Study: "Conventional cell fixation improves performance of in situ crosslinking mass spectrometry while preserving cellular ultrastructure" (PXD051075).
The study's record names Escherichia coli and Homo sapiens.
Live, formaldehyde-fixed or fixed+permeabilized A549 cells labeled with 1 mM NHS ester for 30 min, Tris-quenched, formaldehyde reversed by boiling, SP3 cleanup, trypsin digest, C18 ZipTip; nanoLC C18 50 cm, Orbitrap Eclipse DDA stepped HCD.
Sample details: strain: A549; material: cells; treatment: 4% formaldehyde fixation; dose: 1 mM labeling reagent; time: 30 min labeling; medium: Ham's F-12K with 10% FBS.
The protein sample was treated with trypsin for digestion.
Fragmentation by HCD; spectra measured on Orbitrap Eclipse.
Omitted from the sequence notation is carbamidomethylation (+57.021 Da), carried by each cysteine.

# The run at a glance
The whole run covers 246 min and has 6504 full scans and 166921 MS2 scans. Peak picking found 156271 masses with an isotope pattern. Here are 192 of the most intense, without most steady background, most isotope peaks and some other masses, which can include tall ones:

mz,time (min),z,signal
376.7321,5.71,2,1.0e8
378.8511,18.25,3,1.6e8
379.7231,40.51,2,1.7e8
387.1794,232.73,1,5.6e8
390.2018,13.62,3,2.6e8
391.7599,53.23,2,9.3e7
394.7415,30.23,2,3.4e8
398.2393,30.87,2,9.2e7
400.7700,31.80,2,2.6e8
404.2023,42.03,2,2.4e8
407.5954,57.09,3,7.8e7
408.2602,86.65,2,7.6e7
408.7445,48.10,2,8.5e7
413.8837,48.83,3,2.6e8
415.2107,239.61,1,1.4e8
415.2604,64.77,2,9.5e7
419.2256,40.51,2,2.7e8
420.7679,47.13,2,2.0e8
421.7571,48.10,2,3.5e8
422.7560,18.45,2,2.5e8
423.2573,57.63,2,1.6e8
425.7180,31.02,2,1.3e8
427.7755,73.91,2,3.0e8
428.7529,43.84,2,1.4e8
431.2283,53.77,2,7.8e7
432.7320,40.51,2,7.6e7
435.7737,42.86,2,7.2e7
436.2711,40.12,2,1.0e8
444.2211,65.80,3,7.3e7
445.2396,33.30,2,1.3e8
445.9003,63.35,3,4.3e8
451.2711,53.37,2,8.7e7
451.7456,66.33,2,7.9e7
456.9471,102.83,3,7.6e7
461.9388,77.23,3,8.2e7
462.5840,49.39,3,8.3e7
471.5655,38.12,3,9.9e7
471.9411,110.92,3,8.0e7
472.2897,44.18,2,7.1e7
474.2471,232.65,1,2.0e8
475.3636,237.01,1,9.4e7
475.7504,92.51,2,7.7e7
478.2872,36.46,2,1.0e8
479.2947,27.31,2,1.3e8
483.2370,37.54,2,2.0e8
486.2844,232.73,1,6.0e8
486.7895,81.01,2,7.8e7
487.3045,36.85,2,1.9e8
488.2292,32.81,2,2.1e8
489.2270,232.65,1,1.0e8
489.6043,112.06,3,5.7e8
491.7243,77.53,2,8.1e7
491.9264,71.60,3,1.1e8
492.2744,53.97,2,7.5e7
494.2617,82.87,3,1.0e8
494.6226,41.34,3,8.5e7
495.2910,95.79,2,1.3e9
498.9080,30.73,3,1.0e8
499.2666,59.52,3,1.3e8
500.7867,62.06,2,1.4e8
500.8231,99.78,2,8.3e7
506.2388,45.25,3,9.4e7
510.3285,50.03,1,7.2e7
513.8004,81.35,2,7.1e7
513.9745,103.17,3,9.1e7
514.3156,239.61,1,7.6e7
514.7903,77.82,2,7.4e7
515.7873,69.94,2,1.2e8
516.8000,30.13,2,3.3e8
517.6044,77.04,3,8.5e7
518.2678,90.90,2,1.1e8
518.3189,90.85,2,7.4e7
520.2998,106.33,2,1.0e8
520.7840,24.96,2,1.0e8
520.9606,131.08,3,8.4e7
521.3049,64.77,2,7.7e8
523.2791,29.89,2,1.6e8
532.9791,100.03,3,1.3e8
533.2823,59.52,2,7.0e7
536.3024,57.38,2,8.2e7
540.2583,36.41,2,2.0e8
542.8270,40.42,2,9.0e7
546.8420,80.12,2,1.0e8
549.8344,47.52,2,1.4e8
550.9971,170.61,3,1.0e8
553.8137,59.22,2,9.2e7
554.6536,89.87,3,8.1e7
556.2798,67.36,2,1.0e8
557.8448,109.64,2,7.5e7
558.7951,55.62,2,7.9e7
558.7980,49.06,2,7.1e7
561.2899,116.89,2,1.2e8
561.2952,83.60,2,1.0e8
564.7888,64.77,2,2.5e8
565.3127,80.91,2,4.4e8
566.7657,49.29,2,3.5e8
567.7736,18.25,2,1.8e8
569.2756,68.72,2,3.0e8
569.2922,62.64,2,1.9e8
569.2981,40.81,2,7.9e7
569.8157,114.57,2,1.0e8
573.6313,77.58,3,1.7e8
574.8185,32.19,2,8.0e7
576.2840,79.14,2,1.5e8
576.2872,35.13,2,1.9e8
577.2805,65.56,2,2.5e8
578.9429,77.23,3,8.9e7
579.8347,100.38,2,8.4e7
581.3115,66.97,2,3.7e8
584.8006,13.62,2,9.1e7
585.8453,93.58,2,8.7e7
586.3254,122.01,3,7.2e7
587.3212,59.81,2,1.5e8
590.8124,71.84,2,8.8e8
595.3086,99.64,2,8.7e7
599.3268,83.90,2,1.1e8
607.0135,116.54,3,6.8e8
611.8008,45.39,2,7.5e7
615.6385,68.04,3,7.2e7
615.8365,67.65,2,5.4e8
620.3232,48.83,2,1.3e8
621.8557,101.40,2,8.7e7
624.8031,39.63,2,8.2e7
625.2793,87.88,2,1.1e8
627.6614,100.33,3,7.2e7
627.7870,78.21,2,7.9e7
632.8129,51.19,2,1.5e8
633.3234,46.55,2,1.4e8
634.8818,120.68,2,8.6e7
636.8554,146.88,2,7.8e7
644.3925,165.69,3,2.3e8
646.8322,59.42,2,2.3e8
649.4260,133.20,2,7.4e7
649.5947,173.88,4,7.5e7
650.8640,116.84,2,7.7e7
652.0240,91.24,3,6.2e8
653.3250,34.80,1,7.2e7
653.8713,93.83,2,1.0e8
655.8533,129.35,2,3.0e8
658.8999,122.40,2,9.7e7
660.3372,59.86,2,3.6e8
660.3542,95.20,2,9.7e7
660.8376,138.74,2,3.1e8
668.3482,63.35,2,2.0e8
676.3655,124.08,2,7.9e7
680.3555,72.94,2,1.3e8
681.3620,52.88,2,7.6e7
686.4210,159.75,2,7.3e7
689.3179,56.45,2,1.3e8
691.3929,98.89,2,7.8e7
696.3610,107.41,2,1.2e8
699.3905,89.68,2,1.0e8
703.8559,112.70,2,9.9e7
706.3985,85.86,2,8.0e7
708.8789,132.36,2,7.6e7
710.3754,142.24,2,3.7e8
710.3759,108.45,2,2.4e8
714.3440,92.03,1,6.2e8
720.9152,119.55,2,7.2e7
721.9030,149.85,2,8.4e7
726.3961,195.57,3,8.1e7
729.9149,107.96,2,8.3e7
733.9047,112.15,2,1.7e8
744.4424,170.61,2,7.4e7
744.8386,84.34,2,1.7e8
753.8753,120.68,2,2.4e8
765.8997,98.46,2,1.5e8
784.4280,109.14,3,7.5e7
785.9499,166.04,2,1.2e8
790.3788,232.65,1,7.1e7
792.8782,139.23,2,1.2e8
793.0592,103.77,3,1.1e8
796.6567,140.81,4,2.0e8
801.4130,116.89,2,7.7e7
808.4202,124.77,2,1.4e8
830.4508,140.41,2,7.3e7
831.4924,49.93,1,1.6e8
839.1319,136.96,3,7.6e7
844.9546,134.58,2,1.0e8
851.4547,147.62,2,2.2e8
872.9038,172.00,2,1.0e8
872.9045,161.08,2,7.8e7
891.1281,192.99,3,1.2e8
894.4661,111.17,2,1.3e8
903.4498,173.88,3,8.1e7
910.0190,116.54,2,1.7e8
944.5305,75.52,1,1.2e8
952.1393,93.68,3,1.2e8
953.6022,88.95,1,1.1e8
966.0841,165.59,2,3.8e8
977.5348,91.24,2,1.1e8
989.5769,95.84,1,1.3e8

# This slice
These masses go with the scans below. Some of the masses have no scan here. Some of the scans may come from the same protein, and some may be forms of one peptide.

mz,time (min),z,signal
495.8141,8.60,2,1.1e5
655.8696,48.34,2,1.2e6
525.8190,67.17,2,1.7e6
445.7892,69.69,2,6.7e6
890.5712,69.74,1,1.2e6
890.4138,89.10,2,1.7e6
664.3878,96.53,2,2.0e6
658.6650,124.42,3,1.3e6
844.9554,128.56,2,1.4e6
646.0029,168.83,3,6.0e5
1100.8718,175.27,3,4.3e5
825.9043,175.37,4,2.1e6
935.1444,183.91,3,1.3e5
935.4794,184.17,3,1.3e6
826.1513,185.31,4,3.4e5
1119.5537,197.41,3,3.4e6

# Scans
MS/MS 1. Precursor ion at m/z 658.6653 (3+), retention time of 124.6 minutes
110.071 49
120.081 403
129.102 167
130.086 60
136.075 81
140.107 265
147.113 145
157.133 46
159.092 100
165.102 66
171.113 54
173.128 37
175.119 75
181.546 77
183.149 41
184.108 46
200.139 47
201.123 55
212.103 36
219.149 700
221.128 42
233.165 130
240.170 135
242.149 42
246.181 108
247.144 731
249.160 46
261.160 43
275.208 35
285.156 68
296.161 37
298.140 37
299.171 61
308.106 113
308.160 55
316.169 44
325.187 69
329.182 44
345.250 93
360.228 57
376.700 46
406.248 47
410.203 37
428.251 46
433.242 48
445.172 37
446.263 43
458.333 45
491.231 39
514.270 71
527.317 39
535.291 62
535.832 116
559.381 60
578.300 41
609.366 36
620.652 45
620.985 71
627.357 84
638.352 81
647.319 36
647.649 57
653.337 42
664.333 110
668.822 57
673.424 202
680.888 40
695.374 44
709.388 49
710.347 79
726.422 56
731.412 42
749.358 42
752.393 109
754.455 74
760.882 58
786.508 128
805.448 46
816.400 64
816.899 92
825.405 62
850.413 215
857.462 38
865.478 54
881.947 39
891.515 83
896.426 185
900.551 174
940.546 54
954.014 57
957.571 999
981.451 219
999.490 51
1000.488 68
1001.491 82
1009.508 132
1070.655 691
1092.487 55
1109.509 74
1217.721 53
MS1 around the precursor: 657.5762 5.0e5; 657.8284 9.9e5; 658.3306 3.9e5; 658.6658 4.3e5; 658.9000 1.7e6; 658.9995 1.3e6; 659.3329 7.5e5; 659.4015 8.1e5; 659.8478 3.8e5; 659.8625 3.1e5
Call: NPIEK[+56.0262]NLQMWEEMKK
Confidence: 90%
Alternative assignments: none in contention
Source protein: Bifunctional glutamate/proline--tRNA ligase (EPRS1, P07814)
Fragment assignments: y(1)-H2O = 129.10; y(1)-NH3 = 130.09; y(1) = 147.11; W immonium = 159.09; a(2) = 184.11; b(2) = 212.10; y(2) = 275.21; b(3)-NH3 = 308.16; b(3) = 325.19; b(6)^2 = 376.70; y(3) = 406.25; b(7)^2 = 433.24; int(WEE) = 445.17; y(7)^2 = 491.23; y(4) = 535.29; y(14)^3 = 620.65; y(14)^3+i = 620.99; b(5) = 638.35; y(5) = 664.33; y(10)^2 = 668.82; b(6) = 752.39; y(11)^2 = 760.88; y(12)-H2O^2 = 816.40; y(12)-H2O^2+i = 816.90; y(12)^2 = 825.41; y(6) = 850.41; b(7) = 865.48; y(13)^2 = 881.95; y(7) = 981.45; y(8)-NH3 = 1092.49; y(8) = 1109.51

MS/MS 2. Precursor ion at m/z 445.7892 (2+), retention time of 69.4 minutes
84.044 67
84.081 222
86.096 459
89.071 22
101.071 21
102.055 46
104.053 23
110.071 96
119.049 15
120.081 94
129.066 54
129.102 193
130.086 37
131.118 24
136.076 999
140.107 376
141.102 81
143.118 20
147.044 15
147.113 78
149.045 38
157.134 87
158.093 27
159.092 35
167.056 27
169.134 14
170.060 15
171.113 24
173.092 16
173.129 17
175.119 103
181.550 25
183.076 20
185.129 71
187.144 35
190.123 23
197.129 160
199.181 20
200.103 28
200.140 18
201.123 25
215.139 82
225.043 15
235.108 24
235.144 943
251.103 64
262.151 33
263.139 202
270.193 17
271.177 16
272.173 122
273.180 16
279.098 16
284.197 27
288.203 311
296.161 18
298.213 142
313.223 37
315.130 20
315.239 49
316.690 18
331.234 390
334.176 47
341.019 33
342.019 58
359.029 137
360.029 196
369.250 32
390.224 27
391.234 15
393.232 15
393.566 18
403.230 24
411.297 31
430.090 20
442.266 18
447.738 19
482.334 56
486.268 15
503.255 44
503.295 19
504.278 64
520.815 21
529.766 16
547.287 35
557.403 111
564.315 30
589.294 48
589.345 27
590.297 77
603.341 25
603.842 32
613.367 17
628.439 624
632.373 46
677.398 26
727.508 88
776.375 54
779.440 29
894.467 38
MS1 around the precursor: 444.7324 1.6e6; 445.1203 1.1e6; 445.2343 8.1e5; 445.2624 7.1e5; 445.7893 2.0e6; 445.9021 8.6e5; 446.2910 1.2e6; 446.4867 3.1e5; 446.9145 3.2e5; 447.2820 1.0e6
Call: YVALLK[+56.0262]K
Confidence: 90%
Alternative assignments: none in contention
Source protein: Bifunctional glutamate/proline--tRNA ligase (EPRS1, P07814)
Fragment assignments: K-NH3 immonium = 84.08; L/I immonium = 86.10; y(1)-H2O = 129.10; y(1)-NH3 = 130.09; Y immonium = 136.08; int(VA-CO) = 143.12; y(1) = 147.11; int(AL-CO) = 157.13; int(VA) = 171.11; int(AL) = 185.13; a(2) = 235.14; b(2) = 263.14; int(VAL) = 284.20; int(LK[+56.0262]) = 298.21; y(2)-H2O = 313.22; y(2) = 331.23; b(3) = 334.18; int(LLK[+56.0262]) = 411.30; int(ALLK[+56.0262]) = 482.33; y(4) = 557.40; y(5) = 628.44; y(6) = 727.51

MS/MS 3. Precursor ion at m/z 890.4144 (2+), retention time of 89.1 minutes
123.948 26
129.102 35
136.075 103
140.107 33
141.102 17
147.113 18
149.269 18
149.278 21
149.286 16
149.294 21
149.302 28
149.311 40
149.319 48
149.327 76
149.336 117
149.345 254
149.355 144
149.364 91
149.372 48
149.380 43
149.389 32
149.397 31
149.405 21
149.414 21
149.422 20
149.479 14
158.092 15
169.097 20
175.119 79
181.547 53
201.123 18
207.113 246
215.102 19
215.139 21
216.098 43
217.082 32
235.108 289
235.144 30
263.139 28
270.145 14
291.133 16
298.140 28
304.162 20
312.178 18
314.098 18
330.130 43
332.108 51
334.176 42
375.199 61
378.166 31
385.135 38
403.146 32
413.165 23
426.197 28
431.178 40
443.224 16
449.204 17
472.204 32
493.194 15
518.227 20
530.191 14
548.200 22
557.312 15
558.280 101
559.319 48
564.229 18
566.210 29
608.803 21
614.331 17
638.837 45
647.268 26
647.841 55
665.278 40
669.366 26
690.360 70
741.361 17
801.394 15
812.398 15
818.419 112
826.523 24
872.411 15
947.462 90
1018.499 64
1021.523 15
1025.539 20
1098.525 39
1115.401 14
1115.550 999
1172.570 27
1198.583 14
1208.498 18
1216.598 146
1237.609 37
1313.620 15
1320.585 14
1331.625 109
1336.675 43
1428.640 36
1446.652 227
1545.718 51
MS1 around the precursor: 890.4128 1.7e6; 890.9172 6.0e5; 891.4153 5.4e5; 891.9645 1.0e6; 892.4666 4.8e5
Call: AYVDDTPAEQMK[+56.0262]AER
Confidence: 90%
Alternative assignments: none in contention
Source protein: Bifunctional glutamate/proline--tRNA ligase (EPRS1, P07814)
Fragment assignments: Y immonium = 136.08; int(PA-CO) = 141.10; y(1)-NH3 = 158.09; int(PA) = 169.10; y(1) = 175.12; a(2) = 207.11; int(VD) = 215.10; int(DT) = 217.08; b(2) = 235.11; int(YV-CO) = 235.14; int(YV) = 263.14; int(TPA) = 270.15; int(PAE) = 298.14; y(2) = 304.16; int(DDT-H2O) = 314.10; int(VDD) = 330.13; int(DDT) = 332.11; b(3) = 334.18; y(3) = 375.20; int(YVD) = 378.17; int(PAEQ) = 426.20; int(VDDT) = 431.18; b(4) = 449.20; int(YVDD) = 493.19; y(9)^2 = 558.28; y(4) = 559.32; b(5) = 564.23; y(10)^2 = 608.80; b(6)-H2O = 647.27; b(6) = 665.28; y(5) = 690.36; int(PAEQMK[+56.0262]) = 741.36; y(6)-NH3 = 801.39; y(6) = 818.42; y(7) = 947.46; y(8) = 1018.50; y(9)-NH3 = 1098.53; y(9) = 1115.55; y(10)-H2O = 1198.58; y(10) = 1216.60; y(11)-H2O = 1313.62; y(11) = 1331.63; y(12)-H2O = 1428.64; y(12) = 1446.65; y(13) = 1545.72

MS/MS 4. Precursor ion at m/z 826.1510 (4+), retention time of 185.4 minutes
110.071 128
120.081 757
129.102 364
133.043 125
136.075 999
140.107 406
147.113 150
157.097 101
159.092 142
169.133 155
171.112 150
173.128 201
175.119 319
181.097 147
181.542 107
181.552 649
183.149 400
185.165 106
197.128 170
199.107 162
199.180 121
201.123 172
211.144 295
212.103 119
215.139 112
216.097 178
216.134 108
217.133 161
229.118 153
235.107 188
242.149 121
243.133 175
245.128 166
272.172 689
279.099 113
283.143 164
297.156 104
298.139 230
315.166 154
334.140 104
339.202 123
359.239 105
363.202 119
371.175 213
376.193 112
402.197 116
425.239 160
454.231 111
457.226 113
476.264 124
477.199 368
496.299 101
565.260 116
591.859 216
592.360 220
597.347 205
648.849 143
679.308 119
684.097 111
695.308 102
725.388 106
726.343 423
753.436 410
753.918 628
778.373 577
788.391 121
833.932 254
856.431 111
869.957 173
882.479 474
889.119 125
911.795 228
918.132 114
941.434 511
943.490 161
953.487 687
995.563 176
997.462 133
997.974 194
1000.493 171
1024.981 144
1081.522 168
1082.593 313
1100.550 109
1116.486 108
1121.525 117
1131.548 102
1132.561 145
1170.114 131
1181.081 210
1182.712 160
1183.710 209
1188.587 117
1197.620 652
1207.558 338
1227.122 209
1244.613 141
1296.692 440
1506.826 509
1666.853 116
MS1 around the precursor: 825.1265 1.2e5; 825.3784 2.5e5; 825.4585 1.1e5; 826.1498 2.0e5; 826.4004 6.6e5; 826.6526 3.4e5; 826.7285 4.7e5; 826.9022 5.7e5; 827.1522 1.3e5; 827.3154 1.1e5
Call: TGN[+0.9840]KYNVYPTYDFACPIVDSIEGVTHALR
Confidence: 90%
Alternative assignments: none in contention
Source protein: Bifunctional glutamate/proline--tRNA ligase (EPRS1, P07814)
Fragment assignments: H immonium = 110.07; F immonium = 120.08; C(cam) immonium = 133.04; Y immonium = 136.08; y(1) = 175.12; int(DFA) = 334.14; y(3) = 359.24; int(CPI) = 371.18; b(4) = 402.20; int(PIVD) = 425.24; int(PTYD) = 477.20; y(4) = 496.30; b(5) = 565.26; y(5) = 597.35; y(12)^2 = 648.85; b(6) = 679.31; int(PTYDFA) = 695.31; y(7) = 753.44; y(14)^2 = 753.92; b(7) = 778.37; y(15)^2 = 833.93; y(8) = 882.48; b(8) = 941.43; y(9) = 995.56; y(18)^2 = 1000.49; y(10) = 1082.59; b(10)-H2O = 1121.53; y(20)^2 = 1132.56; y(21)^2 = 1181.08; y(11) = 1197.62; y(12) = 1296.69; y(14) = 1506.83; y(15) = 1666.85

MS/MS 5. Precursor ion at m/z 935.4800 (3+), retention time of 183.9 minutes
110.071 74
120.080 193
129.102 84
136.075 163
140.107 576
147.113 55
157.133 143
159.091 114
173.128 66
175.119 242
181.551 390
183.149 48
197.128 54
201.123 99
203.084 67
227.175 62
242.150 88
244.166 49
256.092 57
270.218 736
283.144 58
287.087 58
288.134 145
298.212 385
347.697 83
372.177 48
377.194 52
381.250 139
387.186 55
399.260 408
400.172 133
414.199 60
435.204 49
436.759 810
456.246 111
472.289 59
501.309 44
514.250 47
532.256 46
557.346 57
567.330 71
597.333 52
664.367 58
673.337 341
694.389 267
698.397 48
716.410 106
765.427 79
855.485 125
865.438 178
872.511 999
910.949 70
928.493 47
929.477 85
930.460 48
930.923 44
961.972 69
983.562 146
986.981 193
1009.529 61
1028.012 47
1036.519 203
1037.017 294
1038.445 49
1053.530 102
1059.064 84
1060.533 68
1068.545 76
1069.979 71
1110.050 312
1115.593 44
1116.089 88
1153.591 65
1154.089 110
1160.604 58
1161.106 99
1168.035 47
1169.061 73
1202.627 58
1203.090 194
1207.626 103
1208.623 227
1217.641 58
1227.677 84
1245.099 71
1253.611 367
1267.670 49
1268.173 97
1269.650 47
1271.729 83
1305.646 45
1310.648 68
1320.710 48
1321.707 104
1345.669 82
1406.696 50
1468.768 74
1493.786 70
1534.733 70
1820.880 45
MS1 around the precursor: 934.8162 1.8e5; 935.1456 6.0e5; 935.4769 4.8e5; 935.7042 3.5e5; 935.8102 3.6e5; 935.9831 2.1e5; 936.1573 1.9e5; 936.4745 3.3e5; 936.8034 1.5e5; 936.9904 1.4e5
Call: K[+56.0262]LTWFVNEGLVDGWDDPRFPTVR with an M+1 precursor
Confidence: 40%
Alternative assignments: none in contention
Source protein: Bifunctional glutamate/proline--tRNA ligase (EPRS1, P07814), if the peptide is right
Fragment assignments: F immonium = 120.08; a(1) = 157.13; W immonium = 159.09; int(TV-CO) = 173.13; y(1) = 175.12; int(TV) = 201.12; a(2) = 270.22; int(TW) = 288.13; b(2) = 298.21; b(3)-H2O = 381.25; b(3) = 399.26; int(NEGL) = 414.20; int(TWF) = 435.20; y(7)^2 = 436.76; y(4) = 472.29; b(4)-H2O = 567.33; y(11)^2 = 673.34; int(PRFPTV) = 698.40; y(7)-NH3 = 855.49; y(15)^2 = 865.44; y(7) = 872.51; b(7)-NH3 = 928.49; p-NH3^3 = 929.48; y(17)^2 = 986.98; y(18)^2 = 1036.52; y(18)^2+i = 1037.02; y(19)^2 = 1110.05; y(20)^2 = 1203.09; y(21)-NH3^2 = 1245.10; y(21)^2 = 1253.61; y(11) = 1345.67

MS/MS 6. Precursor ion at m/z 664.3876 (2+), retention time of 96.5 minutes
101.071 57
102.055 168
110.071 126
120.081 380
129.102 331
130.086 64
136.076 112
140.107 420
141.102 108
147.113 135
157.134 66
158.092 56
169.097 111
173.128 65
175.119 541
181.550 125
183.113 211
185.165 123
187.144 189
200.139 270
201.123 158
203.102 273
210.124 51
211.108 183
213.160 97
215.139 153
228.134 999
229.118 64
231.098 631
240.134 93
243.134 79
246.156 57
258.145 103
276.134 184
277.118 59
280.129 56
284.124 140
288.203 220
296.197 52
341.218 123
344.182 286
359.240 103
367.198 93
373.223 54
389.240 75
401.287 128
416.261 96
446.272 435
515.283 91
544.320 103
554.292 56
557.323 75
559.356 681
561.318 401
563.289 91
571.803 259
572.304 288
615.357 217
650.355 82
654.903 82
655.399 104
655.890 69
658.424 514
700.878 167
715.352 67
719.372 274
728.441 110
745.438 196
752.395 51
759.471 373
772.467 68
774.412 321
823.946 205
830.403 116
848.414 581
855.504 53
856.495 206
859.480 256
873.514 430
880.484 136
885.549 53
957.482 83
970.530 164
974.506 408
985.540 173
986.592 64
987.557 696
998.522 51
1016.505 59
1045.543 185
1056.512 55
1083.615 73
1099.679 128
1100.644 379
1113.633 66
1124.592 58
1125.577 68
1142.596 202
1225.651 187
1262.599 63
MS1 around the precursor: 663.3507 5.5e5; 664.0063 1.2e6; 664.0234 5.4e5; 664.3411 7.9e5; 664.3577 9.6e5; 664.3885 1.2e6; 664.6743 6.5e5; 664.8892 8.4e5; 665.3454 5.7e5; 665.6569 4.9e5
Call: LNLNNTVLSK[+56.0262]R
Confidence: 90%
Alternative assignments: none in contention
Source protein: Bifunctional glutamate/proline--tRNA ligase (EPRS1, P07814)
Fragment assignments: y(1)-NH3 = 158.09; y(1) = 175.12; a(2) = 200.14; b(2)-H2O = 210.12; b(2)-NH3 = 211.11; b(2) = 228.13; b(3) = 341.22; y(2) = 359.24; y(3) = 446.27; y(4) = 559.36; y(5) = 658.42; b(7)-NH3 = 752.40; y(6) = 759.47; y(7)-H2O = 855.50; y(7)-NH3 = 856.50; y(7) = 873.51; y(8)-NH3 = 970.53; y(8) = 987.56; y(9)-NH3 = 1083.62; y(9) = 1100.64

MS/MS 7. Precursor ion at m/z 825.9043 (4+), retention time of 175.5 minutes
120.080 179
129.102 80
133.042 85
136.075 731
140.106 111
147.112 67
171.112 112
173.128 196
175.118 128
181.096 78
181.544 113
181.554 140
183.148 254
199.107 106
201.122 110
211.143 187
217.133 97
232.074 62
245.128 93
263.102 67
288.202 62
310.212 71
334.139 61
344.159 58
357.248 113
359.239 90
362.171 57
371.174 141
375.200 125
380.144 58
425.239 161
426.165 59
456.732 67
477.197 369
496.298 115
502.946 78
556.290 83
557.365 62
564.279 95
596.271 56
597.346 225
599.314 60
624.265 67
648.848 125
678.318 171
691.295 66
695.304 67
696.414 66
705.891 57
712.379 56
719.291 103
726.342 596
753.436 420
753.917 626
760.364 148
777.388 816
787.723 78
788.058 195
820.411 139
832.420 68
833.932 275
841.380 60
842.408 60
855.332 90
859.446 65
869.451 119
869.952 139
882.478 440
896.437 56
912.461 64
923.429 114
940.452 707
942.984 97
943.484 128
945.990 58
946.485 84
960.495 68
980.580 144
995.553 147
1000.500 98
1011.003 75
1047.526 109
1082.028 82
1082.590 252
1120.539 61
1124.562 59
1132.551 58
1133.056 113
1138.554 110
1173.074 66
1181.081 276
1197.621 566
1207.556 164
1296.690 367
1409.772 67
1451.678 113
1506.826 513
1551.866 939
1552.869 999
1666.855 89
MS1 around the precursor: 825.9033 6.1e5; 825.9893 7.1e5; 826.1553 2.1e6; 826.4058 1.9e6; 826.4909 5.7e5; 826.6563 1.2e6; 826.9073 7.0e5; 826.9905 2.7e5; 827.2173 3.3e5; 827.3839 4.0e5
Against scan 4, this peptide measures about 0.99 Da lighter. Recurring here: scan 4's y(12)^2, y(14), y(14)^2, y(15), y(15)^2, y(18)^2, y(20)^2 and y(21)^2. Moved by the same mass: that scan's b(5) to 564.28, b(6) to 678.32, b(7) to 777.39, b(8) to 940.45.
Call: TGNKYNVYPTYDFACPIVDSIEGVTHALR
Confidence: 99%
Alternative assignments: none in contention
Source protein: Bifunctional glutamate/proline--tRNA ligase (EPRS1, P07814)
Fragment assignments: F immonium = 120.08; C(cam) immonium = 133.04; Y immonium = 136.08; int(PT-CO) = 171.11; int(SI-CO) = 173.13; y(1) = 175.12; int(PT-H2O) = 181.10; int(PI-CO) = 183.15; int(PT) = 199.11; int(SI) = 201.12; int(PI) = 211.14; int(AC) = 232.07; int(DF) = 263.10; y(2) = 288.20; int(PIV) = 310.21; int(DFA) = 334.14; int(YPT-H2O) = 344.16; y(3) = 359.24; int(YPT) = 362.17; int(CPI) = 371.17; int(TYD) = 380.14; int(PIVD) = 425.24; int(YDF) = 426.17; int(PTYD) = 477.20; y(4) = 496.30; y(14)^3 = 502.95; y(15)^3 = 556.29; b(5) = 564.28; y(5) = 597.35; y(11)^2 = 599.31; int(PTYDF) = 624.27; y(12)^2 = 648.85; b(6) = 678.32; int(PTYDFA) = 695.30; y(6) = 696.41; y(7) = 753.44; y(14)^2 = 753.92; b(7)-NH3 = 760.36; b(7) = 777.39; y(21)^3 = 787.72; y(21)^3+i = 788.06; y(15)^2 = 833.93; y(16)^2 = 869.45; y(16)^2+i = 869.95; y(8) = 882.48; a(8) = 912.46; b(8)-NH3 = 923.43; b(8) = 940.45; y(17)^2 = 942.98; y(17)^2+i = 943.48; y(9) = 995.55; y(18)^2 = 1000.50; y(19)^2 = 1082.03; y(10) = 1082.59; b(10)-H2O = 1120.54; y(20)^2 = 1132.55; y(20)^2+i = 1133.06; b(10) = 1138.55; y(21)^2 = 1181.08; y(11) = 1197.62; y(12) = 1296.69; y(13) = 1409.77; y(14) = 1506.83; y(15) = 1666.86

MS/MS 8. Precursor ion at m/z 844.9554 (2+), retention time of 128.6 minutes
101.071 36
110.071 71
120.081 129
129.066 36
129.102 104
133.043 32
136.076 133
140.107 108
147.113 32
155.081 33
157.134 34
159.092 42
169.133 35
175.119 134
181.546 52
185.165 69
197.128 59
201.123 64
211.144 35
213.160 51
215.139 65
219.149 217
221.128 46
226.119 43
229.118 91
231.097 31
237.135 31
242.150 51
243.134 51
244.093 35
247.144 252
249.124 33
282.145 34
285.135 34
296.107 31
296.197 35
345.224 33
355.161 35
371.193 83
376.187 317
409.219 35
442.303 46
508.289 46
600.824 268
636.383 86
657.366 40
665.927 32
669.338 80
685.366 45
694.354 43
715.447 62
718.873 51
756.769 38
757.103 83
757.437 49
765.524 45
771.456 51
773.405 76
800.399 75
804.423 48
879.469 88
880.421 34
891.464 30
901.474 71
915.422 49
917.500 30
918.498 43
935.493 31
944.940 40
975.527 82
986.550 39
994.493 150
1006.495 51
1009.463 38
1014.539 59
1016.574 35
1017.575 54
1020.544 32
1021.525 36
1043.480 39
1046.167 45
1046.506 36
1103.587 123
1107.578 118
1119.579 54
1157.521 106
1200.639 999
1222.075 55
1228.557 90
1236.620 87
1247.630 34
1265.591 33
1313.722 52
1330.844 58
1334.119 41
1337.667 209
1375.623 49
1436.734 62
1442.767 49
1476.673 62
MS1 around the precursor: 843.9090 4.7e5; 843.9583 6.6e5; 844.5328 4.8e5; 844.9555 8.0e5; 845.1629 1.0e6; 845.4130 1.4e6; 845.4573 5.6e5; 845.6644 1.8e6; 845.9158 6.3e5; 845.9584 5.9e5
Call: FVELPGAEMGK[+56.0262]VTVR
Confidence: 75%
Alternative assignments: none in contention
Source protein: Bifunctional glutamate/proline--tRNA ligase (EPRS1, P07814), if the peptide is right
Fragment assignments: F immonium = 120.08; y(1) = 175.12; a(2) = 219.15; int(PGA) = 226.12; b(2) = 247.14; int(PGAE) = 355.16; b(3) = 376.19; y(11)^2 = 600.82; y(12)^2 = 657.37; y(6) = 715.45; y(8) = 975.53; y(10) = 1103.59; y(11) = 1200.64; y(12) = 1313.72; y(13) = 1442.77

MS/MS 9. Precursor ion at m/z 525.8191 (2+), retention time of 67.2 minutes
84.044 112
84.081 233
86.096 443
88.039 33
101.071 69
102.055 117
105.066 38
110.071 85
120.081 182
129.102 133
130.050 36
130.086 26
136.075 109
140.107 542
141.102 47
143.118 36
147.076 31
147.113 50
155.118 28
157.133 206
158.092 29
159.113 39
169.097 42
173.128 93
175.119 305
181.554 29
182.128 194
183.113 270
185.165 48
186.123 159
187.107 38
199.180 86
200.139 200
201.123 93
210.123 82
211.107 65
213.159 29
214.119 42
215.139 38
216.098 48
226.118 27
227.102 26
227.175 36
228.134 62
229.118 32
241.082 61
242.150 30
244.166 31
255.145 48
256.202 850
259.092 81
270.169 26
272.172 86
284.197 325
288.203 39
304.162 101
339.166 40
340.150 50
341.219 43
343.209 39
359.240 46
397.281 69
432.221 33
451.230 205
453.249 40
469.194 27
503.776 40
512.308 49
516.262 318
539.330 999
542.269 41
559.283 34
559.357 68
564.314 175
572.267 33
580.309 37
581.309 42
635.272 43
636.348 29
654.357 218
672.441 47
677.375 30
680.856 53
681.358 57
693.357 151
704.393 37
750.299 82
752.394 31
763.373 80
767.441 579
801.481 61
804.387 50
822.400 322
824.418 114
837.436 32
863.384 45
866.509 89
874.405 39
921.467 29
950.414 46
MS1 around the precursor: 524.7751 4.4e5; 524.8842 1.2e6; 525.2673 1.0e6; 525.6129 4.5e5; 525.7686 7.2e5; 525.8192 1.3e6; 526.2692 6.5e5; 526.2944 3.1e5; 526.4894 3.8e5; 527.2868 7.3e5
Call: K[+56.0262]VIDPVAPR
Confidence: 90%
Alternative assignments: none in contention
Source protein: Bifunctional glutamate/proline--tRNA ligase (EPRS1, P07814)
Fragment assignments: L/I immonium = 86.10; D immonium = 88.04; a(1) = 157.13; y(1)-NH3 = 158.09; y(1) = 175.12; y(2)-NH3 = 255.15; a(2) = 256.20; y(5)^2 = 270.17; y(2) = 272.17; b(2) = 284.20; y(3) = 343.21; b(3) = 397.28; b(4) = 512.31; y(5) = 539.33; y(6)-H2O = 636.35; y(6) = 654.36; y(7) = 767.44; y(8) = 866.51

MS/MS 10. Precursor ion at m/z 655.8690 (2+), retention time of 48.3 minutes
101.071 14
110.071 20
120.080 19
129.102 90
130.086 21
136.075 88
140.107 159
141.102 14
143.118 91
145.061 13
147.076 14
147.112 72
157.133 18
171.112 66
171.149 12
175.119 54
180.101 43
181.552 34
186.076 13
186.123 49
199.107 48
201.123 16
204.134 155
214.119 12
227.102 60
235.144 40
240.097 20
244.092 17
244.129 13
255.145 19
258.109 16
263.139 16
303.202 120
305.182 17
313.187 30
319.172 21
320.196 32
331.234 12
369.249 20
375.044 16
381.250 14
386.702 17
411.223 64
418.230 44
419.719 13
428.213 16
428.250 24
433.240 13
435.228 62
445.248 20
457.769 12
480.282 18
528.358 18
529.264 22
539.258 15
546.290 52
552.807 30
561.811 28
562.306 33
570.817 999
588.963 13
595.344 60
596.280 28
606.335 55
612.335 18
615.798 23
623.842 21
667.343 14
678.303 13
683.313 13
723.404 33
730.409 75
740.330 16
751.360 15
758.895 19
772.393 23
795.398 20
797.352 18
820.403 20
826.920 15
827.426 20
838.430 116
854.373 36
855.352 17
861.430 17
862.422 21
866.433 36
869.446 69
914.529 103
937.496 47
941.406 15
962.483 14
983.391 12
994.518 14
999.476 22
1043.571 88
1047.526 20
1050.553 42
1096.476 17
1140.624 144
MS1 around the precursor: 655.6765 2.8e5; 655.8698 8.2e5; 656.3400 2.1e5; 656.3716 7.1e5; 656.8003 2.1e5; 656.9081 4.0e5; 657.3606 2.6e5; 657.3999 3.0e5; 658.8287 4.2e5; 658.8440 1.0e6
Call: VAPEK[+56.0262]K[+56.0262]QDVGK
Confidence: 90%
Alternative assignments: none in contention
Source protein: Bifunctional glutamate/proline--tRNA ligase (EPRS1, P07814)
Fragment assignments: Q immonium = 101.07; y(1)-H2O = 129.10; y(1)-NH3 = 130.09; a(2) = 143.12; y(1) = 147.11; b(2) = 171.11; y(2)-H2O = 186.12; int(PE-CO) = 199.11; y(2) = 204.13; int(PE) = 227.10; int(QD) = 244.09; y(3) = 303.20; int(K[+56.0262]Q) = 313.19; int(K[+56.0262]K[+56.0262]) = 369.25; int(PEK[+56.0262]) = 411.22; y(4) = 418.23; int(K[+56.0262]QD) = 428.21; y(7)^2 = 457.77; y(5)-NH3 = 529.26; y(5) = 546.29; y(9)-H2O^2 = 561.81; y(9)-NH3^2 = 562.31; y(9)^2 = 570.82; int(PEK[+56.0262]K[+56.0262]) = 595.34; y(10)^2 = 606.34; int(K[+56.0262]K[+56.0262]QD) = 612.34; int(PEK[+56.0262]K[+56.0262]Q) = 723.40; y(6) = 730.41; int(PEK[+56.0262]K[+56.0262]QD) = 838.43; y(7) = 914.53; y(8) = 1043.57; y(9) = 1140.62

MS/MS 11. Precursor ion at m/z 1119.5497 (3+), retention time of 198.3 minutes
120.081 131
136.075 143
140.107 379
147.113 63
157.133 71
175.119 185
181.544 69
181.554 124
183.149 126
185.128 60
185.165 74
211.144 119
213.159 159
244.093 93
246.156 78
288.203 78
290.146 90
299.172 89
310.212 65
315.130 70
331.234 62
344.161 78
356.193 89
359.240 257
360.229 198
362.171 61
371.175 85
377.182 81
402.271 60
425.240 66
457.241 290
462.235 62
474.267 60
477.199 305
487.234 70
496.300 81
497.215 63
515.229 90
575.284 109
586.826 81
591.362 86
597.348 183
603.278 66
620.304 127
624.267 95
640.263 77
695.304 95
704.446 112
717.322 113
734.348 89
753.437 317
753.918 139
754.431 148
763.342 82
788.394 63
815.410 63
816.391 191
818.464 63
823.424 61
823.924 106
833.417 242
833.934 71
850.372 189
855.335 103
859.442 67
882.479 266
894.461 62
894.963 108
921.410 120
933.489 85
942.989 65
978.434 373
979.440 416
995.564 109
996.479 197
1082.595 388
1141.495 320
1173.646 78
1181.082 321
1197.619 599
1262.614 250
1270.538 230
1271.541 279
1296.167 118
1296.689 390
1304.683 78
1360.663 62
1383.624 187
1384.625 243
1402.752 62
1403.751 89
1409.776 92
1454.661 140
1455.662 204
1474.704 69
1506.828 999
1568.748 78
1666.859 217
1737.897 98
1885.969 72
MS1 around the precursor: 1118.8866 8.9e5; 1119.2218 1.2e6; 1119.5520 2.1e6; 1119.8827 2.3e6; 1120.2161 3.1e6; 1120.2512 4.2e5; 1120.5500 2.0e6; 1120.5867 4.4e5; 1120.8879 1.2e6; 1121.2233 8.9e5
Compared with scan 7, the neutral mass is about 56.04 Da heavier. The peaks in common include scan 7's y(12), y(13), y(14), y(14)^2, y(15), y(15)^2, y(17)^2 and y(21)^2. Moved by the same mass: that scan's b(5) to 620.30, b(6) to 734.35, b(7) to 833.42, b(8) to 996.48.
Call: TGNK[+56.0262]YNVYPTYDFACPIVDSIEGVTHALR
Confidence: 85%
Alternative assignments: none in contention
Source protein: Bifunctional glutamate/proline--tRNA ligase (EPRS1, P07814)
Fragment assignments: F immonium = 120.08; Y immonium = 136.08; int(AL-CO) = 157.13; y(1) = 175.12; int(PI-CO) = 183.15; int(AL) = 185.13; int(IV-CO) = 185.17; int(PI) = 211.14; int(IV) = 213.16; y(2) = 288.20; int(NK[+56.0262]) = 299.17; int(PIV) = 310.21; int(YPT-H2O) = 344.16; int(GNK[+56.0262]) = 356.19; y(3) = 359.24; int(YPT) = 362.17; int(CPI) = 371.18; int(YNV) = 377.18; int(PIVD) = 425.24; b(4) = 457.24; int(NK[+56.0262]Y) = 462.24; int(PTYD) = 477.20; y(4) = 496.30; y(5) = 597.35; b(5)-NH3 = 603.28; b(5) = 620.30; int(PTYDF) = 624.27; int(PTYDFA) = 695.30; b(6)-NH3 = 717.32; b(6) = 734.35; y(7) = 753.44; y(14)^2 = 753.92; b(7)-H2O = 815.41; b(7)-NH3 = 816.39; b(7) = 833.42; y(15)^2 = 833.93; y(8) = 882.48; y(17)^2 = 942.99; y(9) = 995.56; b(8) = 996.48; y(10) = 1082.60; y(21)^2 = 1181.08; y(11) = 1197.62; y(22)^2 = 1262.61; y(12) = 1296.69; y(24)-NH3^2 = 1360.66; y(13) = 1409.78; b(12)-H2O = 1454.66; b(12)-H2O+i = 1455.66; y(14) = 1506.83; y(15) = 1666.86; y(16) = 1737.90

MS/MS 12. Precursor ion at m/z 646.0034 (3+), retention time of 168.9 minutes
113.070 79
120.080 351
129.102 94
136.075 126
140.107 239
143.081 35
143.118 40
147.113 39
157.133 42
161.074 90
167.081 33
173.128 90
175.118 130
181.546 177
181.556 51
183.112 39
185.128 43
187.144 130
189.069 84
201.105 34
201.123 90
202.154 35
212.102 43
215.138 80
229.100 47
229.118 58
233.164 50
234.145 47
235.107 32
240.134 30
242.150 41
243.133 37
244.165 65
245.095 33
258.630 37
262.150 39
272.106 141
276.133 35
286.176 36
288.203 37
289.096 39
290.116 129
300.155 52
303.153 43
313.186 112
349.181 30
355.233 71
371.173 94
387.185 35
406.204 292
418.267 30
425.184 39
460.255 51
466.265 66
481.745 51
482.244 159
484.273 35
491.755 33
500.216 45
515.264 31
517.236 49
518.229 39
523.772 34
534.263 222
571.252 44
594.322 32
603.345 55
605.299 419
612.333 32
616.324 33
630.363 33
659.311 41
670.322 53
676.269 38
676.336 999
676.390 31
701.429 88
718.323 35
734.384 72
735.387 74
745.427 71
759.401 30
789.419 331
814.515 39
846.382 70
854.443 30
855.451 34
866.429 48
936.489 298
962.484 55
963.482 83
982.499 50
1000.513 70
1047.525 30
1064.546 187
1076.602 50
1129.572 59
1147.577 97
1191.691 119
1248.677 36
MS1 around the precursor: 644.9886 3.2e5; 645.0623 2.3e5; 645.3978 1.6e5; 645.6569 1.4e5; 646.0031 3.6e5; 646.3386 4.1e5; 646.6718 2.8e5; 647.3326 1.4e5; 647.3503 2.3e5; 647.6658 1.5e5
Call: GMTVEGLK[+56.0262]QFIAAQGSSR
Confidence: 90%
Alternative assignments: none in contention
Source protein: Bifunctional glutamate/proline--tRNA ligase (EPRS1, P07814)
Fragment assignments: F immonium = 120.08; int(AA) = 143.08; int(IA-CO) = 157.13; a(2) = 161.07; int(TV-CO) = 173.13; y(1) = 175.12; int(TV-H2O) = 183.11; int(IA) = 185.13; b(2) = 189.07; int(TV) = 201.12; int(VE) = 229.12; y(5)-H2O^2 = 258.63; y(2) = 262.15; b(3)-H2O = 272.11; int(QF) = 276.13; b(3) = 290.12; int(EGL) = 300.16; y(6)^2 = 303.15; int(K[+56.0262]Q) = 313.19; y(3) = 349.18; int(GLK[+56.0262]) = 355.23; b(4)-H2O = 371.17; int(TVEG) = 387.19; y(4) = 406.20; int(K[+56.0262]QF) = 460.26; int(EGLK[+56.0262]) = 484.27; b(9)-H2O^2 = 491.76; b(5)-H2O = 500.22; y(5)-NH3 = 517.24; b(5) = 518.23; y(10)-H2O^2 = 523.77; y(5) = 534.26; y(6) = 605.30; y(11)-NH3^2 = 616.32; y(7)-NH3 = 659.31; b(7)-H2O = 670.32; y(7) = 676.34; y(8) = 789.42; b(8)-H2O = 854.44; y(9) = 936.49; b(9)-H2O = 982.50; b(9) = 1000.51; y(10)-NH3 = 1047.53; y(10) = 1064.55; b(10)-H2O = 1129.57; b(10) = 1147.58; y(11) = 1248.68

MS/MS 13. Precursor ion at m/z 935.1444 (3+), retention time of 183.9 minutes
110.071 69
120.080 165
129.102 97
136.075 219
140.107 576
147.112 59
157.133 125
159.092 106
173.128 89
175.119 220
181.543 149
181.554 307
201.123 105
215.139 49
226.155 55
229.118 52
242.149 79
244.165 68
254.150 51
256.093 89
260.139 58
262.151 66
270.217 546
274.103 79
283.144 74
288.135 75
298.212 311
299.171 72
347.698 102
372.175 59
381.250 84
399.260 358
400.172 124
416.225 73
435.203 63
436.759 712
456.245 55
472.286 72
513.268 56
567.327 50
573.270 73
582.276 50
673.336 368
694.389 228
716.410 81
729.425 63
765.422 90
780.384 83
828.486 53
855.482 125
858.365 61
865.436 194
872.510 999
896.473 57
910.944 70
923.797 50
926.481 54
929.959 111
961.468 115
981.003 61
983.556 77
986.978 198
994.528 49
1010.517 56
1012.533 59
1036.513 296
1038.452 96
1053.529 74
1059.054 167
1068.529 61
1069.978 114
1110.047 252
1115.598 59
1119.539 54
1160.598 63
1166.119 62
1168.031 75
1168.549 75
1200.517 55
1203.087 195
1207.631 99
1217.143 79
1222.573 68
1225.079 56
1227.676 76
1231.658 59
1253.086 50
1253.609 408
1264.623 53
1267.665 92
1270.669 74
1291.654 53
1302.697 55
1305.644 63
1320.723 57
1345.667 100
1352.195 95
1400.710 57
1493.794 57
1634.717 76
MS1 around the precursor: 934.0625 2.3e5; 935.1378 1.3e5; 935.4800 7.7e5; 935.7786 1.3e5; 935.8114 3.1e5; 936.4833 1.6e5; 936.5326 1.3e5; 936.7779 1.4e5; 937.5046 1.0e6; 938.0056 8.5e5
Call: K[+56.0262]LTWFVNEGLVDGWDDPRFPTVR
Confidence: 90%
Alternative assignments: none in contention
Source protein: Bifunctional glutamate/proline--tRNA ligase (EPRS1, P07814)
Fragment assignments: F immonium = 120.08; a(1) = 157.13; W immonium = 159.09; int(TV-CO) = 173.13; y(1) = 175.12; int(TV) = 201.12; int(LT) = 215.14; int(TW-CO) = 260.14; a(2) = 270.22; int(TW) = 288.14; b(2) = 298.21; b(3)-H2O = 381.25; b(3) = 399.26; int(TWF) = 435.20; y(7)^2 = 436.76; y(4) = 472.29; b(4)-H2O = 567.33; y(11)^2 = 673.34; y(13)^2 = 780.38; y(7)-NH3 = 855.48; y(15)^2 = 865.44; y(7) = 872.51; y(16)^2 = 929.96; y(17)^2 = 986.98; y(18)^2 = 1036.51; y(19)^2 = 1110.05; y(20)^2 = 1203.09; y(21)^2 = 1253.61; y(11) = 1345.67

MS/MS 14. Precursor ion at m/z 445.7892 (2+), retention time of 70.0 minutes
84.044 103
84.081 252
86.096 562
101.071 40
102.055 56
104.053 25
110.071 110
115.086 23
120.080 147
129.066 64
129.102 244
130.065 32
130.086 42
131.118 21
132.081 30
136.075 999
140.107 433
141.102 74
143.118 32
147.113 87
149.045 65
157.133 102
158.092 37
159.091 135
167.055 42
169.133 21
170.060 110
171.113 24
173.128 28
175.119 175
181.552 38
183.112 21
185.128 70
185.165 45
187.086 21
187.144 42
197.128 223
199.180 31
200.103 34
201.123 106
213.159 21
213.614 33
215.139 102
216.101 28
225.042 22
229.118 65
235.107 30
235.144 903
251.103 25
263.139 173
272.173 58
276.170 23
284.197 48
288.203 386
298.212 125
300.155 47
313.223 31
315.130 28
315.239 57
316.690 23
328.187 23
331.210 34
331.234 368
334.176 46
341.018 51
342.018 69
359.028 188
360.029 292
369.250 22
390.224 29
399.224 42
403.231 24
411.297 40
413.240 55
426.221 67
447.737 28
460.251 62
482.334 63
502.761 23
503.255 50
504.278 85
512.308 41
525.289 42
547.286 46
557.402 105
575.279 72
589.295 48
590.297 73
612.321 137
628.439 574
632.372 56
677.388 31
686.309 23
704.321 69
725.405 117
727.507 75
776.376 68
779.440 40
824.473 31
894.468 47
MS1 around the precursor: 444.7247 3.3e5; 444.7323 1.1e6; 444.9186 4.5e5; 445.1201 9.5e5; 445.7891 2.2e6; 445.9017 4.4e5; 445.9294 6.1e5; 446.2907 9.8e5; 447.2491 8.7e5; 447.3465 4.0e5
Same precursor as scan 2. Recurring here: scan 2's b(2), b(3), y(1), y(2), y(4), y(5) and y(6).
Call: YVALLK[+56.0262]K
Confidence: 90%
Alternative assignments: none in contention
Source protein: Bifunctional glutamate/proline--tRNA ligase (EPRS1, P07814)
Fragment assignments: K-NH3 immonium = 84.08; L/I immonium = 86.10; y(1)-H2O = 129.10; y(1)-NH3 = 130.09; Y immonium = 136.08; y(1) = 147.11; a(2) = 235.14; b(2) = 263.14; int(VAL) = 284.20; int(ALL) = 298.21; y(2)-H2O = 313.22; y(2) = 331.23; b(3) = 334.18; int(LLK[+56.0262]) = 411.30; int(ALLK[+56.0262]) = 482.33; y(4) = 557.40; y(5) = 628.44; y(6) = 727.51

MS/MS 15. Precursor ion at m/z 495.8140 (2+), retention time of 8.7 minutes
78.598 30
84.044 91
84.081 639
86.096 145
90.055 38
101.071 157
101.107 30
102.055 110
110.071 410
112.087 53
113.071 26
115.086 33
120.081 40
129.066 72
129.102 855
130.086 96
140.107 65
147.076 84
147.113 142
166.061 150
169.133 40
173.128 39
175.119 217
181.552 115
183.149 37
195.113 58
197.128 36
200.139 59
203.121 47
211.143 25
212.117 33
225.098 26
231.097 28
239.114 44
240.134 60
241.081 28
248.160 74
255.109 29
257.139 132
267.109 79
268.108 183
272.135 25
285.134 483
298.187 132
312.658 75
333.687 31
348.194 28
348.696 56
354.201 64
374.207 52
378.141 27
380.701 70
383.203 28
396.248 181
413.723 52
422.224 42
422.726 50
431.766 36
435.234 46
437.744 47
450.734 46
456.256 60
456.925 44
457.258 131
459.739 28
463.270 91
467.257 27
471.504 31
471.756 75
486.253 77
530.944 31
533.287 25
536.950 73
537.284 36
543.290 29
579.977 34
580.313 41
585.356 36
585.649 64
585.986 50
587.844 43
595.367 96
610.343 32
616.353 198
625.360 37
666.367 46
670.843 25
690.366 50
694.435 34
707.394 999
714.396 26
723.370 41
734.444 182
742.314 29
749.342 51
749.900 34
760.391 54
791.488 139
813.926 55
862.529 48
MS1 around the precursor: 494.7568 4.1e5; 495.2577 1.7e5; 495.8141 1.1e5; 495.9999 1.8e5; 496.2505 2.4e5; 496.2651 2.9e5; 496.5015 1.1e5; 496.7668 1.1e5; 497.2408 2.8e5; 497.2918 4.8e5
Call: KAPVHVK[+56.0262]R
Confidence: 40%
Alternative assignments: none in contention
Source protein: Bifunctional glutamate/proline--tRNA ligase (EPRS1, P07814), if the peptide is right
Fragment assignments: K-NH3 immonium = 84.08; a(1) = 101.11; H immonium = 110.07; R-NH3 immonium = 112.09; y(1) = 175.12; b(2) = 200.14; y(4)^2 = 298.19; y(6)^2 = 396.25; y(7)^2 = 431.77; y(4) = 595.37; y(5) = 694.44; y(6) = 791.49; y(7) = 862.53

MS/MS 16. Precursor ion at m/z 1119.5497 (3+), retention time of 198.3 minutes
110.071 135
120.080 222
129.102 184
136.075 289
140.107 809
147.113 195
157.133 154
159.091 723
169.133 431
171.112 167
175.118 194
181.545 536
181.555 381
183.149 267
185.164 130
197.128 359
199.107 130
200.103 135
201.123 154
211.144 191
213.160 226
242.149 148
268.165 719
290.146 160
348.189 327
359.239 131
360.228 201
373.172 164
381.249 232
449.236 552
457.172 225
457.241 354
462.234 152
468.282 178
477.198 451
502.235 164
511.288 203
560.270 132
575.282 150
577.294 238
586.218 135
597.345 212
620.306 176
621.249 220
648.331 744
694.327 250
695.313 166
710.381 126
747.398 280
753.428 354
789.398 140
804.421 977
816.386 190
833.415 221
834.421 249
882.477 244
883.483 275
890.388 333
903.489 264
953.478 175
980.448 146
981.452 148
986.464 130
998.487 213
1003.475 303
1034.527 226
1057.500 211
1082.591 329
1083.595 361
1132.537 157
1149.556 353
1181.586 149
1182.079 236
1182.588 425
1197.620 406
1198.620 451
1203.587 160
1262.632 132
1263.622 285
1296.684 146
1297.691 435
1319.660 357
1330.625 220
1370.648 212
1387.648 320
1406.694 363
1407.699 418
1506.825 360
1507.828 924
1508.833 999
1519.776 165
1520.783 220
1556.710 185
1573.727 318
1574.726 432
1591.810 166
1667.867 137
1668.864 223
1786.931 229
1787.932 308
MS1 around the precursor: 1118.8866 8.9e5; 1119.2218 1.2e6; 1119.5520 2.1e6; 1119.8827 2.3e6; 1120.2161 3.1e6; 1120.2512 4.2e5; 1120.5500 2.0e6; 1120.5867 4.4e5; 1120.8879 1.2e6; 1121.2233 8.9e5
Call: TGNK[+56.0262]YNVYPTYDFACPIVDSIEGVTHALR
Confidence: 40%
Alternative assignments: none in contention
Source protein: Bifunctional glutamate/proline--tRNA ligase (EPRS1, P07814), if the peptide is right
Fragment assignments: H immonium = 110.07; F immonium = 120.08; Y immonium = 136.08; y(1) = 175.12; y(3) = 359.24; b(4) = 457.24; y(5) = 597.35; b(5) = 620.31; y(7) = 753.43; b(7)-NH3 = 816.39; b(7) = 833.42; y(8) = 882.48; y(8)+i = 883.48; y(10) = 1082.59; y(10)+i = 1083.60; y(11) = 1197.62; y(11)+i = 1198.62; y(12) = 1296.68; y(14) = 1506.83

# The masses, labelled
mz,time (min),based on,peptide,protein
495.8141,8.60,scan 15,KAPVHVK[+56.0262]R (only a guess),"EPRS1, if the peptide is right"
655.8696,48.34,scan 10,VAPEK[+56.0262]K[+56.0262]QDVGK,EPRS1
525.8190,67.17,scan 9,K[+56.0262]VIDPVAPR,EPRS1
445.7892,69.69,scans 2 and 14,YVALLK[+56.0262]K,EPRS1
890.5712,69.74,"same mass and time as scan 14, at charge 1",YVALLK[+56.0262]K,EPRS1
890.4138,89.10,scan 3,AYVDDTPAEQMK[+56.0262]AER,EPRS1
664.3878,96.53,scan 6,LNLNNTVLSK[+56.0262]R,EPRS1
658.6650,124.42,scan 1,NPIEK[+56.0262]NLQMWEEMKK,EPRS1
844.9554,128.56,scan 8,FVELPGAEMGK[+56.0262]VTVR (uncertain),"EPRS1, if the peptide is right"
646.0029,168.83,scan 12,GMTVEGLK[+56.0262]QFIAAQGSSR,EPRS1
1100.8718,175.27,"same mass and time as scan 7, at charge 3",TGNKYNVYPTYDFACPIVDSIEGVTHALR,EPRS1
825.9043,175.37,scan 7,TGNKYNVYPTYDFACPIVDSIEGVTHALR,EPRS1
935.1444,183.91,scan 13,K[+56.0262]LTWFVNEGLVDGWDDPRFPTVR,EPRS1
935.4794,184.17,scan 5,K[+56.0262]LTWFVNEGLVDGWDDPRFPTVR with an M+1 precursor (only a guess),"EPRS1, if the peptide is right"
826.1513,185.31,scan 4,TGN[+0.9840]KYNVYPTYDFACPIVDSIEGVTHALR,EPRS1
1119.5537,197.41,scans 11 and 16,TGNK[+56.0262]YNVYPTYDFACPIVDSIEGVTHALR,EPRS1

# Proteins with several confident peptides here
- Scans 1, 2, 3, 4, 6, 7, 9, 10, 11, 12, 13 and 14: 9 peptides of Bifunctional glutamate/proline--tRNA ligase (EPRS1, P07814). These scans cover residues 176-186, 289-303, 314-328, 367-395, 426-459, 465-482 and 498-513 of its 1512 residues. Scans 5, 8, 15 and 16 may belong here too.